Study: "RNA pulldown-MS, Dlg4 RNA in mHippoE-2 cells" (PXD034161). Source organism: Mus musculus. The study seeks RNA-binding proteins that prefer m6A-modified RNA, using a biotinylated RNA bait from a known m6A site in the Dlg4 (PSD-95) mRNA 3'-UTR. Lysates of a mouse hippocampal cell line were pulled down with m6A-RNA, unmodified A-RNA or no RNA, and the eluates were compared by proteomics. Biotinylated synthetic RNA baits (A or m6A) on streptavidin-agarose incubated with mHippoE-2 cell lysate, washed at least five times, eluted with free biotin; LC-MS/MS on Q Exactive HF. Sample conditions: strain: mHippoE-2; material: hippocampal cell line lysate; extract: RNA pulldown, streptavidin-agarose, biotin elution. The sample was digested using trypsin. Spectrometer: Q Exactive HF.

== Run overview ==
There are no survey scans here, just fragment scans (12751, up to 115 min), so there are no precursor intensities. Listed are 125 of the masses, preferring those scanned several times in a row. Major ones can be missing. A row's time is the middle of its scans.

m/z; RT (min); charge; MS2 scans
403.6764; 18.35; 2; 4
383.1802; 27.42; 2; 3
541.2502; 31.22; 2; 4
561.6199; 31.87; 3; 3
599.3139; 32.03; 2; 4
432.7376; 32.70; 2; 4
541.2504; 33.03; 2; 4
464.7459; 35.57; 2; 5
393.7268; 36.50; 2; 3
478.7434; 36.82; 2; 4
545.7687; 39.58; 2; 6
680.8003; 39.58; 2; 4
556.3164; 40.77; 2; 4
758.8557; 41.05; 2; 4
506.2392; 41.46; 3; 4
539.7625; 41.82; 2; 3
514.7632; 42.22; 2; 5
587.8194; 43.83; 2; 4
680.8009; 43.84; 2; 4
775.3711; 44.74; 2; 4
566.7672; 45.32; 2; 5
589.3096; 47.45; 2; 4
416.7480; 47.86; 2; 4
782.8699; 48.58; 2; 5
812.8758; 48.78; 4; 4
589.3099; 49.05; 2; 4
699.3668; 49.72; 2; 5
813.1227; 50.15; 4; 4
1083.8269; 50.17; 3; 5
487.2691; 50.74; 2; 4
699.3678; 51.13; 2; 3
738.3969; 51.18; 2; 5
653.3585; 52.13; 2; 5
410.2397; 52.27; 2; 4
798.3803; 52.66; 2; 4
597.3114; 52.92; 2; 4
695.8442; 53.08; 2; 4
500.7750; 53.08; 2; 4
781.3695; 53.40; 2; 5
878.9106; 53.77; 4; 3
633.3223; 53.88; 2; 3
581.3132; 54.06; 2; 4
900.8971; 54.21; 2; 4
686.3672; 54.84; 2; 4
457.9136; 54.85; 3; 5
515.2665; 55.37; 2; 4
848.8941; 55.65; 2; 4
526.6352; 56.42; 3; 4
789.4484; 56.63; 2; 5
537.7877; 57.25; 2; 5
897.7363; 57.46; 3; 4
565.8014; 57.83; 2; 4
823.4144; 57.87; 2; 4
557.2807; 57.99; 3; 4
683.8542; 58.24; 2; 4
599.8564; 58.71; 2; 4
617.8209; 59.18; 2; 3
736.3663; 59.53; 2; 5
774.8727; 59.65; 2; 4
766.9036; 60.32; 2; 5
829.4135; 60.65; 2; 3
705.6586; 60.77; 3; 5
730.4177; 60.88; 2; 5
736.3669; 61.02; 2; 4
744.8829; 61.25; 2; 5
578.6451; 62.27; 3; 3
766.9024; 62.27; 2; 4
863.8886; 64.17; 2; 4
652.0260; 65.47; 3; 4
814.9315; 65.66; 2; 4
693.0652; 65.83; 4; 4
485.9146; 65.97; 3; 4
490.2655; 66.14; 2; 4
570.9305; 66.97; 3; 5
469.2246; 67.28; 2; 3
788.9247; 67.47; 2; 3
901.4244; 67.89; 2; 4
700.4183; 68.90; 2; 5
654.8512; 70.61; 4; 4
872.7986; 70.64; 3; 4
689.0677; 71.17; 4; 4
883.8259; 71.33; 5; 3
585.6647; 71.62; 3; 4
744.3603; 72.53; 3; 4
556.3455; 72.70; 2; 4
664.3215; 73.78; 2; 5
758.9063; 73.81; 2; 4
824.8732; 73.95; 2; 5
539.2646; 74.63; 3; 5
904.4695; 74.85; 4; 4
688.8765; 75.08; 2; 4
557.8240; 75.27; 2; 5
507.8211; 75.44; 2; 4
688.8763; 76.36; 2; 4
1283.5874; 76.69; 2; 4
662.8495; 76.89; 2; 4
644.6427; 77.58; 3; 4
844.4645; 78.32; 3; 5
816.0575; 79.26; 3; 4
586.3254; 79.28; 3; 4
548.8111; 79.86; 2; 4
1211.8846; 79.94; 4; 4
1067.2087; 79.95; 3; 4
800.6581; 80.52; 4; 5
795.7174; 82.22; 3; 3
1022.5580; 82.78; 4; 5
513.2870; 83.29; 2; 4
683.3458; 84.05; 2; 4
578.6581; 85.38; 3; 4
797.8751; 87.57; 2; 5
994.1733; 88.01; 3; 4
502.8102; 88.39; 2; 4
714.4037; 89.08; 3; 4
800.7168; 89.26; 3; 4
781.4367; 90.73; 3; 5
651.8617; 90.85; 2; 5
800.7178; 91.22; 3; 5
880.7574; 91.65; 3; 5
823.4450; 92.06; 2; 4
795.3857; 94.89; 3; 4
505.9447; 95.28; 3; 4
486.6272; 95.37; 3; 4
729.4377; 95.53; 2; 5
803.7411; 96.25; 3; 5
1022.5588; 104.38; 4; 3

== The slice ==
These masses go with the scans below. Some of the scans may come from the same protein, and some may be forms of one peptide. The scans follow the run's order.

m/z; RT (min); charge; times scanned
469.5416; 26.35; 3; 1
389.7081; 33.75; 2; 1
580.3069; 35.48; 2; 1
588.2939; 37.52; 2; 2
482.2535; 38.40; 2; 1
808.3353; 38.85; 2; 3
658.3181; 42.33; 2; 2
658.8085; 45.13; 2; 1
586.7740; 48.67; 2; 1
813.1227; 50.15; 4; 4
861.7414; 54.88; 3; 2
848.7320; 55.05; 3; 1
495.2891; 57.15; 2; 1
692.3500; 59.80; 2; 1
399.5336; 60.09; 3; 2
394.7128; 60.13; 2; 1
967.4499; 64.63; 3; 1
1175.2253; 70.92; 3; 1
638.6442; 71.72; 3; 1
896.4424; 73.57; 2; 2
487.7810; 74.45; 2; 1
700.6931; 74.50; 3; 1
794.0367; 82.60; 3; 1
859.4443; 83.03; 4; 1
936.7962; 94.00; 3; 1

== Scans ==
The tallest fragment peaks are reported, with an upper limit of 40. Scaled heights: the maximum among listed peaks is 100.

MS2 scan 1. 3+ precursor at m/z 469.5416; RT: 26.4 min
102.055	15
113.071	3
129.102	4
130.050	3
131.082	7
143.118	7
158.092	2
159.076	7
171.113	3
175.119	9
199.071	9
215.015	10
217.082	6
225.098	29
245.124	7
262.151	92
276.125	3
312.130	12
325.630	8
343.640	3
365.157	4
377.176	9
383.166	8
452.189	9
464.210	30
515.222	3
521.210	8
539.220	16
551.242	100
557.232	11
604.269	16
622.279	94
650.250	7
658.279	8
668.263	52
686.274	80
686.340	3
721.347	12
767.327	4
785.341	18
Labelled peaks: 175.119: y1 | 262.151: y2 | 377.176: y3 | 464.210: y4 | 551.242: y5 | 276.125: y5^2 | 622.279: y6 | 721.347: y7 | 225.098: b2 | 312.130: b3 | 383.166: b4 | 557.232: b6 | 686.274: b7 | 343.640: b7^2 | 785.341: b8 | 158.092: y1-NH3 | 245.124: y2-NH3 | 604.269: y6-H2O | 365.157: b4-H2O | 452.189: b5-H2O | 539.220: b6-H2O | 668.263: b7-H2O | 767.327: b8-H2O | 658.279: a7 | 131.082: internal SA-CO | 143.118: internal VA-CO | 159.076: internal SA | 171.113: internal VA | 199.071: internal SE-H2O | 217.082: internal SE | 102.055: immonium E
What it could be: {"SHSASSEVASSDSR": 0.99}
From: Leucine zipper protein 1 (Luzp1, B7ZW89)

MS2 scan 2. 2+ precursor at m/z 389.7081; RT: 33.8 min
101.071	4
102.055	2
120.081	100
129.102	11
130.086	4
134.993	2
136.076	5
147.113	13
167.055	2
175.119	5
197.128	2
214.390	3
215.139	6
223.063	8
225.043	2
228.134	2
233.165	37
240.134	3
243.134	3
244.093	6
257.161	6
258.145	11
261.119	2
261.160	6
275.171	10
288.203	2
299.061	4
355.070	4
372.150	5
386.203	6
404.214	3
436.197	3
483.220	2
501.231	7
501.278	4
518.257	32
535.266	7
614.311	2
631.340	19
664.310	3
Labelled peaks: 147.113: y1 | 518.257: y5 | 631.340: y6 | 261.160: b2 | 129.102: y1-H2O | 130.086: y1-NH3 | 501.231: y5-NH3 | 614.311: y6-NH3 | 233.165: a2 | 372.150: internal AAND | 120.081: immonium F
What it could be: {"FIAANDK": 0.40, "FIDAANK": 0.15, "none of these": 0.45}

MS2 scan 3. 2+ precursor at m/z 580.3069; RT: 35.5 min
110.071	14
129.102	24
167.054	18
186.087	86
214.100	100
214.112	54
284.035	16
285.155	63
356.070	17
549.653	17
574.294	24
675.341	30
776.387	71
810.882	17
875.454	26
Labelled peaks: 574.294: y5 | 675.341: y6 | 776.387: y7 | 875.454: y8 | 186.087: b2 | 285.155: b3
What it could be: {"ANVVTTPSTNR": 0.99}
From: Ankyrin repeat and KH domain containing 1 (Ankhd1, E9PUR0)

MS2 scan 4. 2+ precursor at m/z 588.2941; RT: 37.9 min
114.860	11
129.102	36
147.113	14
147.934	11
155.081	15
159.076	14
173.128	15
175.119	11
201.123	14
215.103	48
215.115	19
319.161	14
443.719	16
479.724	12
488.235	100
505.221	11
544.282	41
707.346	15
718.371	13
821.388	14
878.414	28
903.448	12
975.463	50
Labelled peaks: 175.119: y1 | 544.282: y5 | 707.346: y6 | 821.388: y7 | 878.414: y8 | 975.463: y9 | 488.235: y9^2 | 201.123: b2 | 479.724: y9-NH3^2 | 173.128: a2 | 155.081: internal PG
What it could be: {"ISPGNYGNTPR": 0.99}
From: Terminal uridylyltransferase 7 (Tut7, Q5BLK4)

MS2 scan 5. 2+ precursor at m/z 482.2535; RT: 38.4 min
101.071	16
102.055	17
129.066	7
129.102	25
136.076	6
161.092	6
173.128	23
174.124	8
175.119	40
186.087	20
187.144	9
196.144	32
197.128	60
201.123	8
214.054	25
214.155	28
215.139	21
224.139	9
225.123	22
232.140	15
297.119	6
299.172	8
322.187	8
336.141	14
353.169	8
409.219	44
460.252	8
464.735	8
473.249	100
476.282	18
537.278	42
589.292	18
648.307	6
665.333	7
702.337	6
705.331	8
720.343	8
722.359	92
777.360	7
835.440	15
Labelled peaks: 175.119: y1 | 322.187: y2 | 409.219: y3 | 537.278: y4 | 665.333: y5 | 722.359: y6 | 835.440: y7 | 299.172: b3 | 648.307: y5-NH3 | 705.331: y6-NH3 | 353.169: y6-NH3^2 | 224.139: b2-H2O | 225.123: b2-NH3 | 101.071: a1 | 214.155: a2 | 473.249: p-H2O^2 | 186.087: internal GQ
What it could be: {"QLGQQSFR": 0.99}
From: Serine/threonine-protein kinase SIK3 (Sik3, Q6P4S6)

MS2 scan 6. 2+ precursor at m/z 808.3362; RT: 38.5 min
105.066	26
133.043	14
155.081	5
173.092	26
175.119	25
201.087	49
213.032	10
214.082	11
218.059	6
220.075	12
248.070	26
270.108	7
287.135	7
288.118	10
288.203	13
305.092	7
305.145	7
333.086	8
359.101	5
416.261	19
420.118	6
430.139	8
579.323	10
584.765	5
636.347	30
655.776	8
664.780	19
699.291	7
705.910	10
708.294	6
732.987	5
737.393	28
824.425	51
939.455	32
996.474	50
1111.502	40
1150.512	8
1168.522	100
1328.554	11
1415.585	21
Labelled peaks: no assignments
What it could be: unassigned

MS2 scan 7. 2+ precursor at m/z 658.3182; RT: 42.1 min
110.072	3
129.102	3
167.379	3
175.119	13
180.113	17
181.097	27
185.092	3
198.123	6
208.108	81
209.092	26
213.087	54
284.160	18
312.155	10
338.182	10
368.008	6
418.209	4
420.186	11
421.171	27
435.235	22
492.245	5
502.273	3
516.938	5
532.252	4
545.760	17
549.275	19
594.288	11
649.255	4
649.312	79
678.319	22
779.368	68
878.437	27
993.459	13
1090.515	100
Labelled peaks: 175.119: y1 | 338.182: y2 | 435.235: y3 | 549.275: y4 | 678.319: y5 | 779.368: y6 | 878.437: y7 | 993.459: y8 | 1090.515: y9 | 545.760: y9^2 | 594.288: y10^2 | 418.209: y3-NH3 | 532.252: y4-NH3 | 208.108: b2-H2O | 209.092: b2-NH3 | 420.186: b4-H2O | 421.171: b4-NH3 | 198.123: a2 | 649.312: p-H2O^2 | 185.092: internal PD-CO | 213.087: internal PD | 312.155: internal PDV
What it could be: {"QPPDVTENPYR": 0.99}
From: CWF19-like protein 1 (Cwf19l1, Q8CI33)

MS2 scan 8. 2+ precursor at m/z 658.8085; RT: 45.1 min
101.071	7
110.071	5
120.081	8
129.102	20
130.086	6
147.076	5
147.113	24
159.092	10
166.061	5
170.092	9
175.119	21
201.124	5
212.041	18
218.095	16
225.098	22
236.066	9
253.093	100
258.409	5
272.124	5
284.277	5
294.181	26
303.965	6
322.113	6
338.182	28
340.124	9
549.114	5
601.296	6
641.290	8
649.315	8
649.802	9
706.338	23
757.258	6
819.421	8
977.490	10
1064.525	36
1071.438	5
Labelled peaks: 147.113: y1 | 294.181: y2 | 649.315: y5 | 706.338: y6 | 819.421: y7 | 977.490: y9 | 1064.525: y10 | 601.296: y11^2 | 253.093: b2 | 340.124: b3 | 129.102: y1-H2O | 130.086: y1-NH3 | 322.113: b3-H2O | 225.098: a2 | 649.802: p-H2O^2 | 110.071: immonium H | 120.081: immonium F
What it could be: {"DHSGTLGPEEFK": 0.99}
From: Alpha-actinin-1 (Actn1, Q7TPR4)

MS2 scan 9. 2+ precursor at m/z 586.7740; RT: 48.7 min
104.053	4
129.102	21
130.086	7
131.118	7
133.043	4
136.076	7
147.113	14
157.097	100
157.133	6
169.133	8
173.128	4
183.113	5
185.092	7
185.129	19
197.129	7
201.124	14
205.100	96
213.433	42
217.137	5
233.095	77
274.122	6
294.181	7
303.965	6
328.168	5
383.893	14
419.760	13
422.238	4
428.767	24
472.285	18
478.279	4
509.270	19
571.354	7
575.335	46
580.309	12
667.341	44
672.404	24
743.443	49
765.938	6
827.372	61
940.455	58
Labelled peaks: 147.113: y1 | 294.181: y2 | 422.238: y3 | 509.270: y4 | 580.309: y5 | 667.341: y6 | 827.372: y7 | 940.455: y8 | 233.095: b2 | 129.102: y1-H2O | 130.086: y1-NH3 | 328.168: b3-H2O | 205.100: a2 | 274.122: internal LC(+57.02) | 104.053: immonium M | 133.043: immonium C(cam)
What it could be: {"TMLC(+57.02)SASQFK": 0.99}
From: CWF19-like protein 1 (Cwf19l1, Q8CI33)

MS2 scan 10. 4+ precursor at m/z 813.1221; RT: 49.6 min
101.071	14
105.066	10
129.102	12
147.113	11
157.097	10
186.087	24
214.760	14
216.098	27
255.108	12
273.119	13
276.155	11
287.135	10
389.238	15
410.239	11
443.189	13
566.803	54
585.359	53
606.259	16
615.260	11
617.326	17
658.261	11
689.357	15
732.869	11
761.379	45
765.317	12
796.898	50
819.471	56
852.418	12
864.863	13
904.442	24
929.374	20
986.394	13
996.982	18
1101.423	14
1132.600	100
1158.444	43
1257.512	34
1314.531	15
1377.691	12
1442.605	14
Labelled peaks: no assignments
What it could be: none found

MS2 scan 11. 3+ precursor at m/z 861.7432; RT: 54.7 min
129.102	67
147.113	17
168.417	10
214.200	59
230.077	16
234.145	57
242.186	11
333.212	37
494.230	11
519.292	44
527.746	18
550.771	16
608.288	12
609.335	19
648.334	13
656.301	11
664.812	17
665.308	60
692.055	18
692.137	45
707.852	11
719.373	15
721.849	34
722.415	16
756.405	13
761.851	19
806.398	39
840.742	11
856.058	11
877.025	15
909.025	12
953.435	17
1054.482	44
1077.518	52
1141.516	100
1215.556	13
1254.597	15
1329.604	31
Labelled peaks: no assignments
What it could be: unknown

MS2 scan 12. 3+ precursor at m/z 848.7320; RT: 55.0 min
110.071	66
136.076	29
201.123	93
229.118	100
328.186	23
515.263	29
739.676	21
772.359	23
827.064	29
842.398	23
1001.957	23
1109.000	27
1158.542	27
Labelled peaks: no assignments
What it could be: unidentified

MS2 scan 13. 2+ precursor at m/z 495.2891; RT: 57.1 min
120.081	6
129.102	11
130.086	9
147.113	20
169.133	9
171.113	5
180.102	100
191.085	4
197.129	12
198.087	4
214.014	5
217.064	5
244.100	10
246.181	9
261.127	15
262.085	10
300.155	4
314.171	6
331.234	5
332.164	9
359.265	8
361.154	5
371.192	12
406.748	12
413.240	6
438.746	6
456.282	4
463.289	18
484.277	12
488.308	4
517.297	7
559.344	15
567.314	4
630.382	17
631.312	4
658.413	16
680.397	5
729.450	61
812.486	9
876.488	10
Labelled peaks: 147.113: y1 | 246.181: y2 | 359.265: y3 | 488.308: y4 | 559.344: y5 | 658.413: y6 | 729.450: y7 | 876.488: y8 | 438.746: y8^2 | 261.127: b2 | 332.164: b3 | 631.312: b6 | 129.102: y1-H2O | 130.086: y1-NH3 | 812.486: y8-CH4SO | 406.748: y8-CH4SO^2 | 197.129: b2-CH4SO | 567.314: b6-CH4SO | 680.397: b7-CH4SO | 463.289: p-CH4SO^2 | 300.155: internal VAE | 314.171: internal AEL | 371.192: internal AVAE | 413.240: internal VAEL
What it could be: {"LM(+15.99)AVAELVK": 0.99}
From: CWF19-like protein 1 (Cwf19l1, Q8CI33)
Probable co-eluting peptide: M(+15.99)NVLADALK, 2+, precursor 495.77. Ions: 262.085: b2 | 331.234: y3 | 361.154: b3 | 517.297: y5 | 630.382: y6

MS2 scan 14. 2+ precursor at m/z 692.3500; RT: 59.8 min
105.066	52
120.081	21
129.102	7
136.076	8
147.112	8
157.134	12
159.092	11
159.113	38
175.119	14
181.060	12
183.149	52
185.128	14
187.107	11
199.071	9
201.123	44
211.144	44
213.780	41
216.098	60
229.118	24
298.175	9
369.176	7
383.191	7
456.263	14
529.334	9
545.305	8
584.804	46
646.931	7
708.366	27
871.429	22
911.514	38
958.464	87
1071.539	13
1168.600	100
Labelled peaks: 175.119: y1 | 545.305: y5 | 708.366: y6 | 871.429: y7 | 958.464: y8 | 1071.539: y9 | 1168.600: y10 | 584.804: y10^2 | 216.098: b2 | 199.071: b2-NH3 | 183.149: internal PL-CO | 201.123: internal LS | 211.144: internal PL | 298.175: internal PLS | 136.076: immonium Y
What it could be: {"SQPLSYYEAAVR": 0.99}
From: Pseudouridylate synthase RPUSD2 (Rpusd2, Q149F1)

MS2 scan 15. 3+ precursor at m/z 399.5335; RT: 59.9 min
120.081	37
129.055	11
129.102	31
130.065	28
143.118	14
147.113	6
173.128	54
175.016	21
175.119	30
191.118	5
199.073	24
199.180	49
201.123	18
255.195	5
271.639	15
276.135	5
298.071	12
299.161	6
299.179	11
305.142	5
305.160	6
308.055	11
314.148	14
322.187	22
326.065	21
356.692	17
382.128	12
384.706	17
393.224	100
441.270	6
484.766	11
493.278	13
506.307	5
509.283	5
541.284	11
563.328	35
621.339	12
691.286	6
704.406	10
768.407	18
Labelled peaks: no assignments
What it could be: unassigned

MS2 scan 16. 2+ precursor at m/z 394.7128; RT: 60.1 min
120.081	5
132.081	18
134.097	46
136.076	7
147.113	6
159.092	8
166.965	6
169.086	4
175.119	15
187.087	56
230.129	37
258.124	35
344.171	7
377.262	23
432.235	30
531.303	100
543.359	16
Labelled peaks: no assignments
What it could be: no peptide assigned

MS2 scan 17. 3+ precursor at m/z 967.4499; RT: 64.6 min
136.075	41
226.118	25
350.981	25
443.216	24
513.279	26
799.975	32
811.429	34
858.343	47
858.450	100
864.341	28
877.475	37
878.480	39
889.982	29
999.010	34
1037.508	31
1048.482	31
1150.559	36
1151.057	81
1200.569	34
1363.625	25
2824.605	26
Labelled peaks: 877.475: y7 | 1037.508: y8 | 1200.569: y9 | 1363.625: y10 | 513.279: b4 | 443.216: b7^2 | 1048.482: b8 | 136.075: immonium Y | 878.480: y7 isotope
What it could be: {"RLDQPQM(+15.99)YPQYTYYC(+57.02)PQYLQTK": 0.90}
From: RNA-binding motif, single-stranded-interacting protein 3 (Rbms3, Q8BWL5)

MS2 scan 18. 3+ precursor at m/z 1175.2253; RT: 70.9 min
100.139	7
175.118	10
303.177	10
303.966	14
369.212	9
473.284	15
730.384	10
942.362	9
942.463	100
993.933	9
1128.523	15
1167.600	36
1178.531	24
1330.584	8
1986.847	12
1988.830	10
Labelled peaks: 175.118: y1 | 303.177: y2 | 473.284: y4 | 730.384: y6 | 942.463: y8 | 1128.523: y10 | 1330.584: y12 | 1986.847: y18 | 993.933: y18^2 | 1167.600: b12 | 369.212: internal TPAV
What it could be: {"GPSPLVTM(+15.99)TPAVPAVTPVDEESSDGEPDQEAVQR at M+2": 0.90}
From: Serine/threonine-protein kinase SIK3 (Sik3, Q6P4S6)

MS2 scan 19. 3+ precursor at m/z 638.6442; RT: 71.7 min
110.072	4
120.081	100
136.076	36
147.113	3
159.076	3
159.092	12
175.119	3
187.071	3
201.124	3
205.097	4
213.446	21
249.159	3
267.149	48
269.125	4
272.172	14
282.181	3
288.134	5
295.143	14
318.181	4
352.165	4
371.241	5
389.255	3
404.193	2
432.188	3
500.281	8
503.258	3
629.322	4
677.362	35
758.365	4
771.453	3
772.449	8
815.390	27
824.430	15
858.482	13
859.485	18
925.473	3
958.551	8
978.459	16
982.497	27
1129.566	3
Labelled peaks: 175.119: y1 | 272.172: y2 | 371.241: y3 | 500.281: y4 | 629.322: y5 | 758.365: y6 | 815.390: y7 | 978.459: y8 | 187.071: b2 | 159.076: a2 | 136.076: immonium Y
What it could be: {"EGSYSISVLYGEEEVPR": 0.99}
From: Filamin-A (Flna, Q8BTM8)
Probable co-eluting peptide: FFGTFPGNYVK, 2+, precursor 638.82. Ions: 147.113: y1 | 295.143: b2 | 352.165: b3 | 677.362: y6 | 824.430: y7 | 925.473: y8 | 982.497: y9 | 1129.566: y10

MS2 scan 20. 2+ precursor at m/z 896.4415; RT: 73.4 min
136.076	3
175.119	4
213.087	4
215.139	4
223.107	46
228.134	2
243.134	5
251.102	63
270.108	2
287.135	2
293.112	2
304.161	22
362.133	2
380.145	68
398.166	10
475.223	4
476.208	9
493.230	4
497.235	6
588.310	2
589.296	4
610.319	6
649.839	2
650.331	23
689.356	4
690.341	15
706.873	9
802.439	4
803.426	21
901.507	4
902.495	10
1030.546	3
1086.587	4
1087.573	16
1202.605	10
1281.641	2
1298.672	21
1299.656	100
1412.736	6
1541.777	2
Labelled peaks: no assignments
What it could be: unassigned

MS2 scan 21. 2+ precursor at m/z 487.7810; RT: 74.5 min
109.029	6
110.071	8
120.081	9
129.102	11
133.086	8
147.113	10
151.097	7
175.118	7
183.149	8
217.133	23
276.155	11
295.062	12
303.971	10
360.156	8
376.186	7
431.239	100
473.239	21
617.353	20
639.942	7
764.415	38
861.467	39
Labelled peaks: 147.113: y1 | 276.155: y2 | 617.353: y5 | 764.415: y6 | 861.467: y7 | 431.239: y7^2 | 473.239: b4 | 129.102: y1-H2O | 183.149: a2 | 360.156: internal PFD | 376.186: internal FDL | 120.081: immonium F
What it could be: {"IPFDLLEK": 0.98}
From: GRB10-interacting GYF protein 2 (Gigyf2, Q6Y7W8)

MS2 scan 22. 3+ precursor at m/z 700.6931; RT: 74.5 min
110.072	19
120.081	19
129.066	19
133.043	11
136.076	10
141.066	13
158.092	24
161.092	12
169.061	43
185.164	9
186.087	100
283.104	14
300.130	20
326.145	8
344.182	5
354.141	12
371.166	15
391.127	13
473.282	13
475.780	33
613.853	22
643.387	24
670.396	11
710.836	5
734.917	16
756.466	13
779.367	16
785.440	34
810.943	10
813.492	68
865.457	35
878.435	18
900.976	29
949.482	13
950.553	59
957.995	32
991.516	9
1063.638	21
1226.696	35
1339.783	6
Labelled peaks: 473.282: y4 | 643.387: y6 | 756.466: y7 | 813.492: y8 | 950.553: y9 | 475.780: y9^2 | 1063.638: y10 | 1226.696: y11 | 613.853: y11^2 | 1339.783: y12 | 670.396: y12^2 | 734.917: y13^2 | 785.440: y14^2 | 865.457: y15^2 | 900.976: y16^2 | 957.995: y17^2 | 186.087: b2 | 300.130: b3 | 371.166: b4 | 949.482: y17-NH3^2 | 169.061: b2-NH3 | 283.104: b3-NH3 | 354.141: b4-NH3 | 158.092: a2 | 344.182: internal TEI | 391.127: internal C(+57.02)TE | 110.072: immonium H | 133.043: immonium C(cam) | 136.076: immonium Y
What it could be: {"GQNAC(+57.02)TEIYIHGLGLAINR": 0.99}
From: Ribonuclease P protein subunit p20 (Pop7, Q9DCH2)

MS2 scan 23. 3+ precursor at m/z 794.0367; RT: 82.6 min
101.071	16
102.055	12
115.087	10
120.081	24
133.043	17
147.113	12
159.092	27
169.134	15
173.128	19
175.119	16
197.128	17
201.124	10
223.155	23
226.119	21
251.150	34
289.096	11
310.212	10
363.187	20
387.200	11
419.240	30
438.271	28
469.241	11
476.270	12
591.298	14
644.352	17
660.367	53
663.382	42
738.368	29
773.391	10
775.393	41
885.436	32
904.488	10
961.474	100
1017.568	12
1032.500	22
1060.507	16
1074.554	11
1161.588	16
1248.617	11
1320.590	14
Labelled peaks: 147.113: y1 | 363.187: y3 | 476.270: y4 | 591.298: y5 | 738.368: y6 | 885.436: y7 | 1032.500: y8 | 1320.590: y10 | 251.150: b2 | 419.240: b4 | 644.352: b6 | 773.391: b7 | 387.200: b7^2 | 1060.507: b10 | 223.155: a2 | 101.071: immonium Q | 102.055: immonium E | 120.081: immonium F | 133.043: immonium C(cam)
What it could be: {"HIPAPQEESAC(+57.02)QFFFDLSEK": 0.99}
From: CWF19-like protein 1 (Cwf19l1, Q8CI33)

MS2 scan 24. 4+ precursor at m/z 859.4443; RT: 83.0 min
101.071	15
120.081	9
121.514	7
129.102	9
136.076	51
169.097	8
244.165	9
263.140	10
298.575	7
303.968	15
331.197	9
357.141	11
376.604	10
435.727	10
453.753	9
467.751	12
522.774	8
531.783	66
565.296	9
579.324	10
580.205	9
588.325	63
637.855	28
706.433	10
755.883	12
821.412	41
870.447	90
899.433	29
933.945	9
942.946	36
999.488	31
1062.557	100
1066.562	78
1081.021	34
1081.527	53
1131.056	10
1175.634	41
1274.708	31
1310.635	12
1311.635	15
Labelled peaks: 244.165: y2 | 331.197: y3 | 565.296: y5 | 870.447: y8 | 435.727: y8^2 | 1066.562: y10 | 1310.635: y12 | 755.883: y14^2 | 899.433: y17^2 | 942.946: y18^2 | 999.488: y19^2 | 1081.021: y20^2 | 821.412: b9 | 467.751: b10^2 | 1062.557: b11 | 531.783: b11^2 | 1175.634: b12 | 588.325: b12^2 | 1274.708: b13 | 637.855: b13^2 | 129.102: y1-H2O | 933.945: y18-H2O^2 | 169.097: b2-NH3 | 522.774: b11-H2O^2 | 579.324: b12-H2O^2 | 263.140: internal VY | 101.071: immonium Q | 120.081: immonium F | 136.076: immonium Y | 1081.527: y20^2 isotope | 1311.635: y12 isotope
What it could be: {"KGVFTGSSGLQIVYLSGTESLDEPVPAHSFSPK": 0.90}
From: CWF19-like protein 1 (Cwf19l1, Q8CI33)

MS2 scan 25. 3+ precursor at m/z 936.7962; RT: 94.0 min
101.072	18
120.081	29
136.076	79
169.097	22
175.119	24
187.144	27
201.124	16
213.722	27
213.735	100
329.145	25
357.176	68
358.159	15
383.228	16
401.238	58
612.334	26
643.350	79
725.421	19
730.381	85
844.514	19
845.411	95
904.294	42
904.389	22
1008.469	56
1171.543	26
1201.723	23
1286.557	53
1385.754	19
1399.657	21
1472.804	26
Labelled peaks: 175.119: y1 | 643.350: y6 | 730.381: y7 | 845.411: y8 | 1008.469: y9 | 1171.543: y10 | 1286.557: y11 | 1399.657: y12 | 357.176: b3 | 612.334: b6 | 725.421: b7 | 201.124: a2 | 329.145: internal AQE | 358.159: internal ELD | 101.072: immonium Q | 136.076: immonium Y
What it could be: {"VEQIAAIAQELNELDYYDSPSVNAR": 0.90}
From: Alpha-actinin-1 (Actn1, Q7TPR4)

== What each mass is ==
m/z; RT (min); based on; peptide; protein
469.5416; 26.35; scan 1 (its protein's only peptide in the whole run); SHSASSEVASSDSR; Luzp1 (rests on one peptide)
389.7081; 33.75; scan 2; FIAANDK (only a guess); -
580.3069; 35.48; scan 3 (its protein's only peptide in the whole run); ANVVTTPSTNR; Ankhd1 (rests on one peptide)
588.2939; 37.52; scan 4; ISPGNYGNTPR; Tut7
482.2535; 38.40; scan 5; QLGQQSFR; Sik3
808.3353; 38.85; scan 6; unlabelled; -
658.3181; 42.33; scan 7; QPPDVTENPYR; Cwf19l1
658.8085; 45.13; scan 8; DHSGTLGPEEFK; Actn1
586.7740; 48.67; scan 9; TMLC(+57.02)SASQFK; Cwf19l1
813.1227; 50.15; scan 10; unlabelled; -
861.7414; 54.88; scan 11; unlabelled; -
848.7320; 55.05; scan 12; unlabelled; -
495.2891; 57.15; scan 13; LM(+15.99)AVAELVK; Cwf19l1
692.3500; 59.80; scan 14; SQPLSYYEAAVR; Rpusd2
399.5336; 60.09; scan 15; unlabelled; -
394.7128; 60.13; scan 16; unlabelled; -
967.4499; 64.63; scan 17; RLDQPQM(+15.99)YPQYTYYC(+57.02)PQYLQTK; Rbms3
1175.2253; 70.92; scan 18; GPSPLVTM(+15.99)TPAVPAVTPVDEESSDGEPDQEAVQR at M+2; Sik3
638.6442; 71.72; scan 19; EGSYSISVLYGEEEVPR; Flna
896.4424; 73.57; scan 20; unlabelled; -
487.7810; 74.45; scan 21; IPFDLLEK; Gigyf2
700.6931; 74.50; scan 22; GQNAC(+57.02)TEIYIHGLGLAINR; Pop7
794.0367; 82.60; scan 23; HIPAPQEESAC(+57.02)QFFFDLSEK; Cwf19l1
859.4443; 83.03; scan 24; KGVFTGSSGLQIVYLSGTESLDEPVPAHSFSPK; Cwf19l1
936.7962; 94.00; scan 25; VEQIAAIAQELNELDYYDSPSVNAR; Actn1

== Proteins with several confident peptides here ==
- Scans 5 and 18: 2 peptides of Serine/threonine-protein kinase SIK3 (Sik3, Q6P4S6). These scans cover residues 570-603 and 630-637 of its 1369 residues.
- Scans 7, 9, 13, 23 and 24: 5 peptides of CWF19-like protein 1 (Cwf19l1, Q8CI33). These scans cover residues 99-131, 138-147, 248-267 and 278-297 of its 537 residues.
- Scans 8 and 25: 2 peptides of Alpha-actinin-1 (Actn1, Q7TPR4). These scans cover residues 451-475 and 761-772 of its 892 residues.